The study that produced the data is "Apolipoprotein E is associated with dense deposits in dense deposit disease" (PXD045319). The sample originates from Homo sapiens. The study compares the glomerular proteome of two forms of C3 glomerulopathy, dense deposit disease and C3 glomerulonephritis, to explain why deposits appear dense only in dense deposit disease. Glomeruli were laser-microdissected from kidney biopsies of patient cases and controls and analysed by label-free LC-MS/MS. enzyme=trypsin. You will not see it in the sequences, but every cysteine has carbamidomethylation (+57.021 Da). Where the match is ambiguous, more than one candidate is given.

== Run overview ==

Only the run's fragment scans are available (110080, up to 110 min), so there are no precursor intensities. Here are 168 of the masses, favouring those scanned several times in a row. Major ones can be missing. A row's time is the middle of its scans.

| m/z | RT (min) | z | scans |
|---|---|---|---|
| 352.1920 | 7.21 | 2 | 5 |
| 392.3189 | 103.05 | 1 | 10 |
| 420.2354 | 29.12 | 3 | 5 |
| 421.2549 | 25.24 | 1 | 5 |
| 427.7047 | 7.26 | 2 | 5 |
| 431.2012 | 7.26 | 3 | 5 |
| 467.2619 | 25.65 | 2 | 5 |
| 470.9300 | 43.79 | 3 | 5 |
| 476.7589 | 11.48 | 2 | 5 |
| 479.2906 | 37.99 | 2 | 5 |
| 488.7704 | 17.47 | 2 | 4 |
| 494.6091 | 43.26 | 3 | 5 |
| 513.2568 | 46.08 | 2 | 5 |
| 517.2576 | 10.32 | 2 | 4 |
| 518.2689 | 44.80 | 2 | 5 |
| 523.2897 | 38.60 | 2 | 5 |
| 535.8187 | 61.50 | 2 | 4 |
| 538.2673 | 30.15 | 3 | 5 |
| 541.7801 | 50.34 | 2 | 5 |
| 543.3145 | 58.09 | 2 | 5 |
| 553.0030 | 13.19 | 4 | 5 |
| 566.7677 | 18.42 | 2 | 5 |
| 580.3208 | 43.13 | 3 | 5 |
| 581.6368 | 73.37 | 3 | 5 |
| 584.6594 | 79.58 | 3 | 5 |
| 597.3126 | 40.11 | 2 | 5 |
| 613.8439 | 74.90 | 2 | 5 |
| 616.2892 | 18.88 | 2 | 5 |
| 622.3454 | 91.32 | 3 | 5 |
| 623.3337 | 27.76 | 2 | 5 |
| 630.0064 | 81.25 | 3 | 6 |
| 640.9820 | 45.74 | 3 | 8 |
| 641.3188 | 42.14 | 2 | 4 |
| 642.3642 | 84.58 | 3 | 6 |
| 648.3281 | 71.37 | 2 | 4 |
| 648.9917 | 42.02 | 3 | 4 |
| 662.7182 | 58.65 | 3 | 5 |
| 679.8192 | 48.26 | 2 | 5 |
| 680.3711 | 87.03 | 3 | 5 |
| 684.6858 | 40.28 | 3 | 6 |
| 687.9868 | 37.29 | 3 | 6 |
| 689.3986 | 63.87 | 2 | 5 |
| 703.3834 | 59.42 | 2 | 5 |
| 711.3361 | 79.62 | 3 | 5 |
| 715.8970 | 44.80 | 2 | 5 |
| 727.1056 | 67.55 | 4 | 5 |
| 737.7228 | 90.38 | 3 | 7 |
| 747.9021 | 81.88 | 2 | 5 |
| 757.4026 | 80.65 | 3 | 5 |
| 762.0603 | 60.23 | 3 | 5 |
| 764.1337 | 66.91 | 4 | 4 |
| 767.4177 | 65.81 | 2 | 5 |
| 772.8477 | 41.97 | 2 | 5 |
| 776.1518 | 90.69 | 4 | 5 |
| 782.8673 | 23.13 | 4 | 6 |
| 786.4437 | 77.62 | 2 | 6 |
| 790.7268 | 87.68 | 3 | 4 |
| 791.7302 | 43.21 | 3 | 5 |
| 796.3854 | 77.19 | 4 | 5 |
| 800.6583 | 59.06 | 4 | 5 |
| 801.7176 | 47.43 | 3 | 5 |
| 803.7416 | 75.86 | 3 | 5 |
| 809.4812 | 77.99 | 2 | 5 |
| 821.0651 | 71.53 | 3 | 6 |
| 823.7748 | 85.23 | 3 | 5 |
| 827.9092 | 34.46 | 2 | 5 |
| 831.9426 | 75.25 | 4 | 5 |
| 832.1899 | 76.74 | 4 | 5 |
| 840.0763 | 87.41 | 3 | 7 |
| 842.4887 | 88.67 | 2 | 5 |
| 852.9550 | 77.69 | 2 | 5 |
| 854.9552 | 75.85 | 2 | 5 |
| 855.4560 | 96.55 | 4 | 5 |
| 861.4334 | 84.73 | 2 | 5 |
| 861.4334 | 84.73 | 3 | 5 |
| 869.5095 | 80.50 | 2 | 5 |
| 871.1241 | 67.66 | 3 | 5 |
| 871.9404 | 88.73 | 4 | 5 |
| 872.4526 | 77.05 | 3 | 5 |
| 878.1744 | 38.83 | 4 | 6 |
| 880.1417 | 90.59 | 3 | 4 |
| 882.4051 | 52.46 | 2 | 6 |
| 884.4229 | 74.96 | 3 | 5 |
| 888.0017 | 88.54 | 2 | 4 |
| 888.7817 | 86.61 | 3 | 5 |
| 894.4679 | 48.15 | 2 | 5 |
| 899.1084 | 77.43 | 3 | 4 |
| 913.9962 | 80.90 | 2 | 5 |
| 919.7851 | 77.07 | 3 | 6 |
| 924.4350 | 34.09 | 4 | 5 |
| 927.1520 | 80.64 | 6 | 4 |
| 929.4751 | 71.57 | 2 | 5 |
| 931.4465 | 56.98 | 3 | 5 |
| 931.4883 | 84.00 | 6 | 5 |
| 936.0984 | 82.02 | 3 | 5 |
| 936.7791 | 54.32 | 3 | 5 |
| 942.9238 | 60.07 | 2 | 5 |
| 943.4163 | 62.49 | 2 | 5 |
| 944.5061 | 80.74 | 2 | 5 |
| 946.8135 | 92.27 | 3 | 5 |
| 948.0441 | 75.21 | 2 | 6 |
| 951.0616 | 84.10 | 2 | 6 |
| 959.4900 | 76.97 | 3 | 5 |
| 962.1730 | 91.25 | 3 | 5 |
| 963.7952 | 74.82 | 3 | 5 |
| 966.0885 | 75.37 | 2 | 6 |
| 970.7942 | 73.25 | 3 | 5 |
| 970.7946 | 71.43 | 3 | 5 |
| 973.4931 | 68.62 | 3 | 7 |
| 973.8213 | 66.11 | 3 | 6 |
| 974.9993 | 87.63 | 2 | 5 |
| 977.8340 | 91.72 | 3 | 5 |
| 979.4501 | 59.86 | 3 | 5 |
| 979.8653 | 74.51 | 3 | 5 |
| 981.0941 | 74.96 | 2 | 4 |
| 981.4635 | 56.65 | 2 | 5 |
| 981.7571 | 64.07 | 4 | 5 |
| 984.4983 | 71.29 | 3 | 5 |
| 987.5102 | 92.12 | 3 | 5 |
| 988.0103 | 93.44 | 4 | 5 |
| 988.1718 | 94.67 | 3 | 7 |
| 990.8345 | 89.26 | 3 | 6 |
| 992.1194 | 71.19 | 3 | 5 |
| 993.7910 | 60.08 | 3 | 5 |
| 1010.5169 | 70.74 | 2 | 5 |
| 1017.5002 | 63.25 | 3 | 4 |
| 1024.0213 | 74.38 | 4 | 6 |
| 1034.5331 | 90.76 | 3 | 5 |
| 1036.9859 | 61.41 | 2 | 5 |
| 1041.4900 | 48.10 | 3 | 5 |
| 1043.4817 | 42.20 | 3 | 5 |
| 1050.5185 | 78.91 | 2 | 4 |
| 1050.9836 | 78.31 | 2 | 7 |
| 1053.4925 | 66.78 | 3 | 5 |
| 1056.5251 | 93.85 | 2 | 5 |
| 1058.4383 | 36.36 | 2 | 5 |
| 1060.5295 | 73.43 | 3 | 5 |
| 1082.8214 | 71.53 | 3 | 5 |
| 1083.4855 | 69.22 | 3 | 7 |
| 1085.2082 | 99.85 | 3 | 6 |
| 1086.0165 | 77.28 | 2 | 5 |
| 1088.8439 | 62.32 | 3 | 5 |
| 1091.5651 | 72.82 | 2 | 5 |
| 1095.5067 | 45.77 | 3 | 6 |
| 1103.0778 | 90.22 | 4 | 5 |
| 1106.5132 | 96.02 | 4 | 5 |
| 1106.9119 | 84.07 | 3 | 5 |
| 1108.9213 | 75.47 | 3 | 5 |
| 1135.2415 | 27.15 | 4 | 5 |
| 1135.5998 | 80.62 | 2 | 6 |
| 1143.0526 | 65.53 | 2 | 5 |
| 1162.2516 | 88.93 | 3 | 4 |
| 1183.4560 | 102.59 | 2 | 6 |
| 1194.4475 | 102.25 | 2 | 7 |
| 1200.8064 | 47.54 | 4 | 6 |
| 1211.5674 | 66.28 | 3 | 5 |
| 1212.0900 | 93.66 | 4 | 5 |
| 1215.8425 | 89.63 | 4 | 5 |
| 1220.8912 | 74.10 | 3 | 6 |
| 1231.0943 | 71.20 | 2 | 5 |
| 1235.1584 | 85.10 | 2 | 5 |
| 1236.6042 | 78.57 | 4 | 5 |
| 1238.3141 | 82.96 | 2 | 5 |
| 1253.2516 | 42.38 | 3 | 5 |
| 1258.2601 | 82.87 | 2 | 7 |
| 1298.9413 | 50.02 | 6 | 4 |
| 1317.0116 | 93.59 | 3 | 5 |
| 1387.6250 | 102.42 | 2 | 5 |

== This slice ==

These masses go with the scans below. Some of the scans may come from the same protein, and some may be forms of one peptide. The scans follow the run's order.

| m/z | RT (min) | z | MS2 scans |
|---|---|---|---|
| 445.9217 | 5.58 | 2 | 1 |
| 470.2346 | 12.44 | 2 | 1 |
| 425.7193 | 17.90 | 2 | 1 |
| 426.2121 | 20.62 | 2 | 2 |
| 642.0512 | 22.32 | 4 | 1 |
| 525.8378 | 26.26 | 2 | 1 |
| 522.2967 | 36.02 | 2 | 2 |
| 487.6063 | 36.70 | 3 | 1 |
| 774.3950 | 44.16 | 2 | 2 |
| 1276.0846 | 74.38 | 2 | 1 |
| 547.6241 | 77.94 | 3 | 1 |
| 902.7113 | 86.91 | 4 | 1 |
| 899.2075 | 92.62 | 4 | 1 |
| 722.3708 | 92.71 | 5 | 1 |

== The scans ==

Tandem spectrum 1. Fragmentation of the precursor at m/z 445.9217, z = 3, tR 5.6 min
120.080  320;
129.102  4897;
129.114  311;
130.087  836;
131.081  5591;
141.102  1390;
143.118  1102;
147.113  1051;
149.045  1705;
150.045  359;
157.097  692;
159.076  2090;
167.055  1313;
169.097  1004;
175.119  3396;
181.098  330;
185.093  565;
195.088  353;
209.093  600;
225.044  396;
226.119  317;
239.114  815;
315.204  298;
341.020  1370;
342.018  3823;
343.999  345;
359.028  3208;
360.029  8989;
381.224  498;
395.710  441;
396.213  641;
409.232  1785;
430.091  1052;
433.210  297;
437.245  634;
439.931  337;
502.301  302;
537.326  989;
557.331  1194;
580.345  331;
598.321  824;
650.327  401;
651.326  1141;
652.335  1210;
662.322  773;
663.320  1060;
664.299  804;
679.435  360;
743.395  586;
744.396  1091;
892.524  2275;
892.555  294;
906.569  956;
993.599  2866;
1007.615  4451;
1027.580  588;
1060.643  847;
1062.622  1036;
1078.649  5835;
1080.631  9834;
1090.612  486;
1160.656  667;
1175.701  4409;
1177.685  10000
Peptide call: SAPSTGGVK(+14.02)KPHR
Assignment confidence: 85%
From: Histone H3.3 (H3-3A, P84243)
Marked peaks:
1177.685	y11
1080.631	y10
131.081	a2
175.119	y1
993.599	y9
159.076	b2
409.232	y3
1062.622	y10-H2O
537.326	y4
1160.656	y11-NH3
679.435	y5
580.345	y11-H2O++
129.114	imm(R)
892.555	y8

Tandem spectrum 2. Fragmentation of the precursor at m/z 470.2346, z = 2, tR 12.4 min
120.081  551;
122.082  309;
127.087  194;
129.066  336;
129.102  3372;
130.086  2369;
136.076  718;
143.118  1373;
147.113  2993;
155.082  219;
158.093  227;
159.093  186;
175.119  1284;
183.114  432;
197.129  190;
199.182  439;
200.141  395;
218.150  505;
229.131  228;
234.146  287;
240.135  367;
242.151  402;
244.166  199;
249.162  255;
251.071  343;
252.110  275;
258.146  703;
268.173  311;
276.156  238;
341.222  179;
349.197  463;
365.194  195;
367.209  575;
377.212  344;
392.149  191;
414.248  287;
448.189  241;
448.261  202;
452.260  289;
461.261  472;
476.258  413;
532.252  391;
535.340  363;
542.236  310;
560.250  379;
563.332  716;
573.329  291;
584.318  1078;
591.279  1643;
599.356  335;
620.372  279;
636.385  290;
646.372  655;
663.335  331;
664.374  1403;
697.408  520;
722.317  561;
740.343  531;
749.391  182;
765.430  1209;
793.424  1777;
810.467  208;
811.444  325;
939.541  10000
Peptide call: GK(+14.02)FEDMAK
Assignment confidence: 90%
From: High mobility group protein B1 (HMGB1, P09429) (or a close relative)
Marked peaks:
129.102	y1-H2O
147.113	y1
130.086	y1-NH3
591.279	b5
722.317	b6
120.081	imm(F)
740.343	y6
218.150	y2
349.197	y3
183.114	b2-NH3
476.258	b4
200.141	b2
448.261	a4
392.149	int FED

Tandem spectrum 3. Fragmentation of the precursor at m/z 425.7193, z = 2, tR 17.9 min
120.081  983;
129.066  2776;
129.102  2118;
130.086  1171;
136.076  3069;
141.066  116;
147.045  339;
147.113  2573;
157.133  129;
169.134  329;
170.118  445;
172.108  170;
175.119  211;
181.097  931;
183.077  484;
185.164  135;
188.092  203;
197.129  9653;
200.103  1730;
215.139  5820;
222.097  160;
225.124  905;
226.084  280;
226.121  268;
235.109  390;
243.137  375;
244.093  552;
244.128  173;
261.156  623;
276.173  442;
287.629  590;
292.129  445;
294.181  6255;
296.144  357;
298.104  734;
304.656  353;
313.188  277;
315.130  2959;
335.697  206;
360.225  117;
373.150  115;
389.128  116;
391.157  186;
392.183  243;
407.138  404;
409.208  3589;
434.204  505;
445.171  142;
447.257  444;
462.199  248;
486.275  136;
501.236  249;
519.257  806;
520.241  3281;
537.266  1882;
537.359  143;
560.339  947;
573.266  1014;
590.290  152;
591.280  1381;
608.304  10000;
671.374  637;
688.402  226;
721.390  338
Peptide call: EIAQDFK
Assignment confidence: 99%
From: Histone H3.3 (H3-3A, P84243) (or a close relative)
Marked peaks:
608.304	y5
294.181	y2
215.139	a2
409.208	y3
520.241	y4-NH3
315.130	int AQD
147.113	y1
129.102	y1-H2O
537.266	y4
200.103	int AQ
591.280	y5-NH3
130.086	y1-NH3
120.081	imm(F)
225.124	b2-H2O
519.257	y4-H2O
244.093	int QD
276.173	y2-H2O
243.137	b2
296.144	y5-NH3++
304.656	y5++
721.390	y6
313.188	int IAQ
462.199	int AQDF
392.183	y3-NH3
172.108	int AQ-CO
590.290	y5-H2O
Likely also present: YQISVNK/2 at m/z 426.23, with y2 261.156, b2 292.129, y3 360.225, y4 447.257, y5 560.339, y6 688.402

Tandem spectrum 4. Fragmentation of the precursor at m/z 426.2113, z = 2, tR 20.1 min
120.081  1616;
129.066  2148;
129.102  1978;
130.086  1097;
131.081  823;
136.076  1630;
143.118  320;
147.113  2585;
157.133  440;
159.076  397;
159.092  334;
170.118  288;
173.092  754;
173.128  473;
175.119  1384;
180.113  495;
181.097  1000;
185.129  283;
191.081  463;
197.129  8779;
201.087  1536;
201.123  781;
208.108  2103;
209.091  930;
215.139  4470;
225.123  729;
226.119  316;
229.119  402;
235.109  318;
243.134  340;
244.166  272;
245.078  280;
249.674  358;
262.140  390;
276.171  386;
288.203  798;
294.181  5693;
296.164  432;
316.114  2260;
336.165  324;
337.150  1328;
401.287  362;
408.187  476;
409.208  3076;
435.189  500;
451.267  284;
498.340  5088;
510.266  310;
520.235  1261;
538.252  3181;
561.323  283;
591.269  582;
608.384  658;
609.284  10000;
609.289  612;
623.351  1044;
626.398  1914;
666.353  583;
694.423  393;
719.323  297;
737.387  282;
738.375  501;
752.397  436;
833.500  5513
Relative to scan 3, the neutral mass is about 0.98 Da heavier. The peaks in common include scan 3's b2, y1, y2 and y3. Moved by the same mass: that scan's y4 to 538.252, y5 to 609.289.
Peptide call: EIAQ(+0.98)DFK
Assignment confidence: 99%
From: Histone H3.3 (H3-3A, P84243) (or a close relative)
Marked peaks:
294.181	y2
215.139	a2
538.252	y4
409.208	y3
147.113	y1
316.114	int AQ(+0.98)D
129.102	y1-H2O
120.081	imm(F)
520.235	y4-H2O
130.086	y1-NH3
225.123	b2-H2O
609.289	y5
296.164	b3-H2O
276.171	y2-H2O
243.134	b2

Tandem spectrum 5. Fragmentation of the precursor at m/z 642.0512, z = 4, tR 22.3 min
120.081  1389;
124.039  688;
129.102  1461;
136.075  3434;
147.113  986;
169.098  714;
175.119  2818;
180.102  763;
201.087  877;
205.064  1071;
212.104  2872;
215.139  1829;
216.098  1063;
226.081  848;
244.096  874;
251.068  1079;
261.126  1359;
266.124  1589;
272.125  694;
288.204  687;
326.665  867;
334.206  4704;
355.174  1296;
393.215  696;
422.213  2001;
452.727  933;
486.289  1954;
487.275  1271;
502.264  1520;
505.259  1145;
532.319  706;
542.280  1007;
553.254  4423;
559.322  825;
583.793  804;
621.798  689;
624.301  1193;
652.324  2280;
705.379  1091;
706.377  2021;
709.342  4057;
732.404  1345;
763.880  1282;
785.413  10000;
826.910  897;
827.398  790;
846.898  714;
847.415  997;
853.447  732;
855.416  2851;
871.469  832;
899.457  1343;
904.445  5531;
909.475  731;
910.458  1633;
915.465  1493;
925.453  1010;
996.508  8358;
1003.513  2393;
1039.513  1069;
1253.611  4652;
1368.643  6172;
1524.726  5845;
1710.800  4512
Peptide call: HQGVMVGM(+15.99)GQKDSYVGDEAQSK(+42.01)R
Assignment confidence: 15%
Alternative assignments: HQGVMVGM(+15.99)GQK(+42.01)DSYVGDEAQSKR - 15%
From: Actin, cytoplasmic 2 (ACTG1, P63261) (or a close relative), if the peptide is right
Marked peaks under the best match:
1524.726	y13
553.254	b5
709.342	b7
136.075	imm(Y)
855.416	y15++
175.119	y1
652.324	b6
422.213	b4
266.124	b2
355.174	b7++
326.665	b6++
846.898	y15-NH3++
272.125	int VGD

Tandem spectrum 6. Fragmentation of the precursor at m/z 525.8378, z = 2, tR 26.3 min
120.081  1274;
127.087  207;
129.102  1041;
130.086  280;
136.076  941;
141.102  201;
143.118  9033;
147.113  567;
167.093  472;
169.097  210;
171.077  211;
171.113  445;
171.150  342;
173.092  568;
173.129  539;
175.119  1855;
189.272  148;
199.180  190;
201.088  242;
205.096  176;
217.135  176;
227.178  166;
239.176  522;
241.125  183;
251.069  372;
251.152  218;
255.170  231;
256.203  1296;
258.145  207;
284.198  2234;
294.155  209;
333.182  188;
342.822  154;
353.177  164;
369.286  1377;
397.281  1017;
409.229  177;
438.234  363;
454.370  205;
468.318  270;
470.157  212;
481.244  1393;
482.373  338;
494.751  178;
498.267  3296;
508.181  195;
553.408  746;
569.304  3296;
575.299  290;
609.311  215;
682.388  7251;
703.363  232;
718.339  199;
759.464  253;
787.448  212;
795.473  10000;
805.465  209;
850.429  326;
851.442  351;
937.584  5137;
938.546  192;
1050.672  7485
Peptide call: IK(+14.02)IIAPPER
Assignment confidence: 90%
From: Actin, cytoplasmic 2 (ACTG1, P63261) (or a close relative)
Marked peaks:
795.473	y7
1050.672	precursor
682.388	y6
937.584	y8
498.267	y4
569.304	y5
175.119	y1
481.244	y4-NH3
369.286	b3
256.203	b2
553.408	b5
239.176	b2-NH3
482.373	b4
169.097	int AP
141.102	int AP-CO
199.180	int II-CO
333.182	y6-NH3++
241.125	y4-NH3++
227.178	int II

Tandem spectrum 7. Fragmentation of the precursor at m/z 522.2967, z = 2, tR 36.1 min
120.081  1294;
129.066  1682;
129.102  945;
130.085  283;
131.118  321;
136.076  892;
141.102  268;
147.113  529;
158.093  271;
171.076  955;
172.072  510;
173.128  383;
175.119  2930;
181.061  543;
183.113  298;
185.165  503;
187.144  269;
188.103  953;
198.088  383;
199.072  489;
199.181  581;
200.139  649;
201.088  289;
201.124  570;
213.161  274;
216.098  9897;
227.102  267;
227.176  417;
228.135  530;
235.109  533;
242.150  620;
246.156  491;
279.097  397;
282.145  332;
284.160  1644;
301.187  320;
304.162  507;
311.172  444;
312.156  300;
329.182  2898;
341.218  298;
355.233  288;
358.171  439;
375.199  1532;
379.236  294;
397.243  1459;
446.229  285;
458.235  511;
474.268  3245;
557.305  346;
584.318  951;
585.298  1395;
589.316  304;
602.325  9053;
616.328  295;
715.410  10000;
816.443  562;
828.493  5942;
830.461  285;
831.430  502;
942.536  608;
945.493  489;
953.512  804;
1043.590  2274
Peptide call: GASLIQEGLR
Assignment confidence: 75%
Marked peaks:
715.410	y6
216.098	b3
602.325	y5
828.493	y7
474.268	y4
175.119	y1
329.182	b4
1043.590	precursor
129.066	b2
585.298	y5-NH3
188.103	a3
584.318	y5-H2O
242.150	int IQ
199.181	int LI-CO
201.124	int SL
311.172	b4-H2O
227.176	int LI
198.088	b3-H2O
173.128	int SL-CO
301.187	a4
183.113	int SL-H2O
355.233	int LIQ
158.093	y1-NH3

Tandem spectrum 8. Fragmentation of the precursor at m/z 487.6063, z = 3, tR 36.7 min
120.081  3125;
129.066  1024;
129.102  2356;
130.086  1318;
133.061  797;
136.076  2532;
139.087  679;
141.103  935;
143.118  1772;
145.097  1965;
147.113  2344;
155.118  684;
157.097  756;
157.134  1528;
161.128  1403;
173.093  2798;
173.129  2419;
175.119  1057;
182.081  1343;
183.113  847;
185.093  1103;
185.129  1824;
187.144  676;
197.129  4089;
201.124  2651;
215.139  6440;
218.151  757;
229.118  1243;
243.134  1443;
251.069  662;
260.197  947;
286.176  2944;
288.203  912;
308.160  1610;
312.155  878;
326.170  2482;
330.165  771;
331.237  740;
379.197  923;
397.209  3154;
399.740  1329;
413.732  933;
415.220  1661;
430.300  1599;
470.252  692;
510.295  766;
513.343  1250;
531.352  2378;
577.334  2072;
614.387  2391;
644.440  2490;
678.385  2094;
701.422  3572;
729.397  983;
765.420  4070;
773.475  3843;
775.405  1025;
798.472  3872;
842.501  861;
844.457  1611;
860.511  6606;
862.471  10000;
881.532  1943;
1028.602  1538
Peptide call: EITALAPSTM(+15.99)K(+42.01)IK
Assignment confidence: 90%
From: Actin, cytoplasmic 2 (ACTG1, P63261) (or a close relative)
Marked peaks:
862.471	y7
215.139	a2
765.420	y6
798.472	y7-CH4SO
701.422	y6-CH4SO
397.209	b4-H2O
286.176	int ITA
326.170	b3-H2O
614.387	y5-CH4SO
129.102	y1-H2O
147.113	y1
678.385	y5
577.334	y4
143.118	imm(K(ac))
415.220	b4
844.457	y7-H2O
430.300	y3
243.134	b2
130.086	y1-NH3
513.343	y4-CH4SO
260.197	y2
510.295	b5-H2O

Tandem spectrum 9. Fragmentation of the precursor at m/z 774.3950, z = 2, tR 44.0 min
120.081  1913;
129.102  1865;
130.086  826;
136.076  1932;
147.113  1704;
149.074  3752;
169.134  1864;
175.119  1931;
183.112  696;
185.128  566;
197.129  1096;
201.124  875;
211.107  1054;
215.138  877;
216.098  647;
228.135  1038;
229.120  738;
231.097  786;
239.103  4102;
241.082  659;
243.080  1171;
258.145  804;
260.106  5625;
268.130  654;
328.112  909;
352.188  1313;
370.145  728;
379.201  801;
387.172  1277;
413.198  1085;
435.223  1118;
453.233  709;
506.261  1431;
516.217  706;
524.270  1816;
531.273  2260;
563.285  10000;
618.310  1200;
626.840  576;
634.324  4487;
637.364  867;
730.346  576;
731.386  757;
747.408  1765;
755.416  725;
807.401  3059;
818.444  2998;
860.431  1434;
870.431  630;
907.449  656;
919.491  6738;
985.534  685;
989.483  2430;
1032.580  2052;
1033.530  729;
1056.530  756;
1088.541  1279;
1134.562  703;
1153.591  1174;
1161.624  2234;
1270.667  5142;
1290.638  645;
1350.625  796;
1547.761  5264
Peptide call: M(+15.99)Q(-17.03)KEITALAPSTMK
Assignment confidence: 40%
From: Actin, cytoplasmic 2 (ACTG1, P63261) (or a close relative), if the peptide is right
Marked peaks:
563.285	y5
919.491	y9
634.324	y6
818.444	y8
1161.624	y11
1032.580	y10
129.102	y1-H2O
747.408	y7
147.113	y1
387.172	b3
130.086	y1-NH3
379.201	y3
370.145	b3-NH3
516.217	b4
730.346	b6

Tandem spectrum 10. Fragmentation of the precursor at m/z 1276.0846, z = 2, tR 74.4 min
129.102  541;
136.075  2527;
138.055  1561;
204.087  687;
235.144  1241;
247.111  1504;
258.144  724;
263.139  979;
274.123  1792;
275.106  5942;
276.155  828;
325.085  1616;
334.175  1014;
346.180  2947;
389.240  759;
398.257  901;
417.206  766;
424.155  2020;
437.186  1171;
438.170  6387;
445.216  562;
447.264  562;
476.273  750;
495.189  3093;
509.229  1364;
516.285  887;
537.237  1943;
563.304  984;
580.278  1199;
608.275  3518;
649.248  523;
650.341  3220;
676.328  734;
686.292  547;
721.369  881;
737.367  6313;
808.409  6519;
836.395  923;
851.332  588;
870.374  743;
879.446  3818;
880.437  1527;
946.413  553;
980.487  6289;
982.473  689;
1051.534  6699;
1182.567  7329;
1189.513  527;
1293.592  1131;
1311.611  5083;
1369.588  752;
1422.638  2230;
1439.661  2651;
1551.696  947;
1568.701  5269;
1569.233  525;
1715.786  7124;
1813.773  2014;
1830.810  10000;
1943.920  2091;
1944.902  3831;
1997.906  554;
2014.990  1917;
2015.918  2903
Peptide call: unidentified

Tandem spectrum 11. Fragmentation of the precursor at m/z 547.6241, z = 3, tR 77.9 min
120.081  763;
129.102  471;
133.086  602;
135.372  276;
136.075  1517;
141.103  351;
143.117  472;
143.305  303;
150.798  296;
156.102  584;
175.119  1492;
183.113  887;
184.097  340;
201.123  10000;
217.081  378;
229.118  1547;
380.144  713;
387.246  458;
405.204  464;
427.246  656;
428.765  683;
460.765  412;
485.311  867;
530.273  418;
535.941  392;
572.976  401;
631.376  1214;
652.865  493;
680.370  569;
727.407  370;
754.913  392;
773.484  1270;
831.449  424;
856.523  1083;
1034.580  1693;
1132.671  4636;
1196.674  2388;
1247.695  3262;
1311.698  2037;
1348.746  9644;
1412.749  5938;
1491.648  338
Peptide call: DLTDYLM(+15.99)K(+14.02)ILTER
Assignment confidence: 90%
From: Actin, cytoplasmic 2 (ACTG1, P63261) (or a close relative)
Marked peaks:
201.123	a2
1348.746	y11-CH4SO
1412.749	y11
1132.671	y9-CH4SO
1247.695	y10-CH4SO
1196.674	y9
1311.698	y10
229.118	b2
136.075	imm(Y)
175.119	y1
773.484	y6
631.376	y5
856.523	y7-CH4SO
380.144	int TDY
428.765	y7-CH4SO++
405.204	y3
387.246	y6++
460.765	y7++
754.913	y12-NH3++
217.081	int TD

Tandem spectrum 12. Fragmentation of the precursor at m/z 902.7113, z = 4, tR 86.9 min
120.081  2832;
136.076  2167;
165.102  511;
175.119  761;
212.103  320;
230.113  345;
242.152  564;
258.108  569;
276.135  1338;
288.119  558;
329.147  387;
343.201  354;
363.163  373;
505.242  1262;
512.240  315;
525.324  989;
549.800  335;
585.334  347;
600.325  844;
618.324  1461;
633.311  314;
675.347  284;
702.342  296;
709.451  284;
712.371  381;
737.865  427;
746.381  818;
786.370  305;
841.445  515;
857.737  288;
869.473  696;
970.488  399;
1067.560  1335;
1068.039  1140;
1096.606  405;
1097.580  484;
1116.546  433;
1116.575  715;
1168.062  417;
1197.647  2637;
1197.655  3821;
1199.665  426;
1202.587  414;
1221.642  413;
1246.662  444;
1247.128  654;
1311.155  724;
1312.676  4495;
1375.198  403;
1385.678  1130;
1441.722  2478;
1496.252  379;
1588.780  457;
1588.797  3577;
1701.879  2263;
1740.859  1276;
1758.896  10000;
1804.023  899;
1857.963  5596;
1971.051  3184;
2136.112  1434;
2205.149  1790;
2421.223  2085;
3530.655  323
Peptide call: FQSAAIGALQEASEAYLVGLFEDTNLCAIHAK(+14.02)R
Assignment confidence: 85%
From: Histone H3.3 (H3-3A, P84243)
Marked peaks:
1758.896	y15
1857.963	y16
1312.676	y11
1197.655	y10
1588.797	y13
1971.051	y17
120.081	imm(F)
1441.722	y12
1701.879	y14
136.076	imm(Y)
2421.223	y21
2205.149	y19
618.324	b6
276.135	b2
1067.560	y18++
505.242	b5
1385.678	b14-H2O
525.324	y4
746.381	b8
175.119	y1
1311.155	y23++
1116.575	b11
869.473	y7
258.108	int QE
242.152	int LQ
288.119	int EAS
841.445	b9-H2O
1202.587	y21-NH3++
1096.606	y9
1375.198	y24++
970.488	b10-NH3
329.147	int QEA
363.163	b3
230.113	int SAA
212.103	int SAA-H2O
675.347	b7
709.451	y6

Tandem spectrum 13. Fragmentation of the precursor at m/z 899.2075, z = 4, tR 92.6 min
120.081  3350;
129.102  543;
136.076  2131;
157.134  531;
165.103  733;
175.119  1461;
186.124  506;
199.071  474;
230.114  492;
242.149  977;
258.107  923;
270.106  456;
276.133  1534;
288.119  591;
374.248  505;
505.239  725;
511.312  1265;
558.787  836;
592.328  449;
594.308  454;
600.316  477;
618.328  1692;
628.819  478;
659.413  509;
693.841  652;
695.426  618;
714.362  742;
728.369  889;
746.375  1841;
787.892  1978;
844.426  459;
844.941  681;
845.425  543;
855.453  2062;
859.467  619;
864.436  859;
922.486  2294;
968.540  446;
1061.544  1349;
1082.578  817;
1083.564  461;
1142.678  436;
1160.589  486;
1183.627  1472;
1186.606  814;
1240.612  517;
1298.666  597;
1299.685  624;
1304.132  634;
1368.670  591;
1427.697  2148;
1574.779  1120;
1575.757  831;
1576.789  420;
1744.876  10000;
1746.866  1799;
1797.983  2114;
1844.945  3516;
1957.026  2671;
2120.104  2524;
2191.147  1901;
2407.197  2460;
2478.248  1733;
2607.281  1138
Compared with scan 12, the neutral mass is about 14.02 Da lighter. Recurring here: scan 12's b2, b5, b6, b8 and y1. Moved by the same mass: that scan's y4 to 511.312, y6 to 695.426, y7 to 855.453, y9 to 1082.578, y10 to 1183.627.
Peptide call: FQSAAIGALQEASEAYLVGLFEDTNLCAIHAKR
Assignment confidence: 99%
From: Histone H3.3 (H3-3A, P84243)
Marked peaks:
1744.876	y15
120.081	imm(F)
1957.026	y17
2120.104	y18
2407.197	y21
922.486	y16++
1427.697	y12
136.076	imm(Y)
855.453	y7
787.892	y13++
2191.147	y19
746.375	b8
2478.248	y22
618.328	b6
276.133	b2
1183.627	y10
175.119	y1
511.312	y4
2607.281	y23
1574.779	y13
242.149	int LQ
258.107	int QE
728.369	b8-H2O
864.436	y15-NH3++
1082.578	y9
714.362	y12++
505.239	b5
1304.132	y23++
859.467	b9
695.426	y6
1298.666	y11
288.119	int EAS
374.248	y3
230.114	int SAA
1160.589	y20++
600.316	b6-H2O
844.426	y14++
270.106	int EAS-H2O
592.328	y10++
968.540	y8

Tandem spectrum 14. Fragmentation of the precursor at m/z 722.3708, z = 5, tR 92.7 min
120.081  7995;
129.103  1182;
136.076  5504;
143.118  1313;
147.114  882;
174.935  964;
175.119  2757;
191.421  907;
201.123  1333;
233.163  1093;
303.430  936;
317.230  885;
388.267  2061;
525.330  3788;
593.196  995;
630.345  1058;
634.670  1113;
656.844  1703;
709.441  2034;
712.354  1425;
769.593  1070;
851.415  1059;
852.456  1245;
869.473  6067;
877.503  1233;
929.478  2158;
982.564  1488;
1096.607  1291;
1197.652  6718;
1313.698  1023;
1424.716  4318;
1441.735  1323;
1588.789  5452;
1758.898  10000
Peptide call: FQSAAIGALQEASEAYLVGLFEDTNLCAIHAK(+14.02)R
Assignment confidence: 40%
From: Histone H3.3 (H3-3A, P84243), if the peptide is right
Marked peaks:
1758.898	y15
120.081	imm(F)
1197.652	y10
869.473	y7
136.076	imm(Y)
1588.789	y13
525.330	y4
175.119	y1
929.478	y16++
388.267	y3
709.441	y6
656.844	y11++
982.564	y8
712.354	y12-H2O++
1441.735	y12
1096.607	y9
852.456	y7-NH3
317.230	y2

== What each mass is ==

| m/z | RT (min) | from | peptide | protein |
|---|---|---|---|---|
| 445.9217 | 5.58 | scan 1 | SAPSTGGVK(+14.02)KPHR | H3-3A |
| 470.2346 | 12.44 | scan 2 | GK(+14.02)FEDMAK | HMGB1 (or a close relative) |
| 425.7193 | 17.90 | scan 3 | EIAQDFK | H3-3A (or a close relative) |
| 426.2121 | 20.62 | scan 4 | EIAQ(+0.98)DFK | H3-3A (or a close relative) |
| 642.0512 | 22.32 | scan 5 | HQGVMVGM(+15.99)GQKDSYVGDEAQSK(+42.01)R (only a guess) | ACTG1 (or a close relative), if the peptide is right |
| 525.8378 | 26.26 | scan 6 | IK(+14.02)IIAPPER | ACTG1 (or a close relative) |
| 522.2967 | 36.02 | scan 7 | GASLIQEGLR (uncertain) | - |
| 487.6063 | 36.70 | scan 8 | EITALAPSTM(+15.99)K(+42.01)IK | ACTG1 (or a close relative) |
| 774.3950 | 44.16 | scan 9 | M(+15.99)Q(-17.03)KEITALAPSTMK (only a guess) | ACTG1 (or a close relative), if the peptide is right |
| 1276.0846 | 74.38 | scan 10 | no label | - |
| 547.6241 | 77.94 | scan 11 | DLTDYLM(+15.99)K(+14.02)ILTER | ACTG1 (or a close relative) |
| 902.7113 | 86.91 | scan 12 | FQSAAIGALQEASEAYLVGLFEDTNLCAIHAK(+14.02)R | H3-3A |
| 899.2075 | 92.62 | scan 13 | FQSAAIGALQEASEAYLVGLFEDTNLCAIHAKR | H3-3A |
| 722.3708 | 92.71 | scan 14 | FQSAAIGALQEASEAYLVGLFEDTNLCAIHAK(+14.02)R (only a guess) | H3-3A, if the peptide is right |

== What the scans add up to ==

- Scans 1, 3, 4, 12 and 13: 3 peptides of Histone H3.3 (H3-3A, P84243). These scans cover residues 29-41, 74-80 and 85-117 of its 136 residues. 1 of the peptides could also come from a close relative. Scan 14 may belong here too.
- Scans 6, 8 and 11: 3 peptides of Actin, cytoplasmic 2 (ACTG1, P63261). These scans cover residues 184-196 and 316-335 of its 375 residues. Each could also come from a close relative. Scans 5 and 9 may belong here too.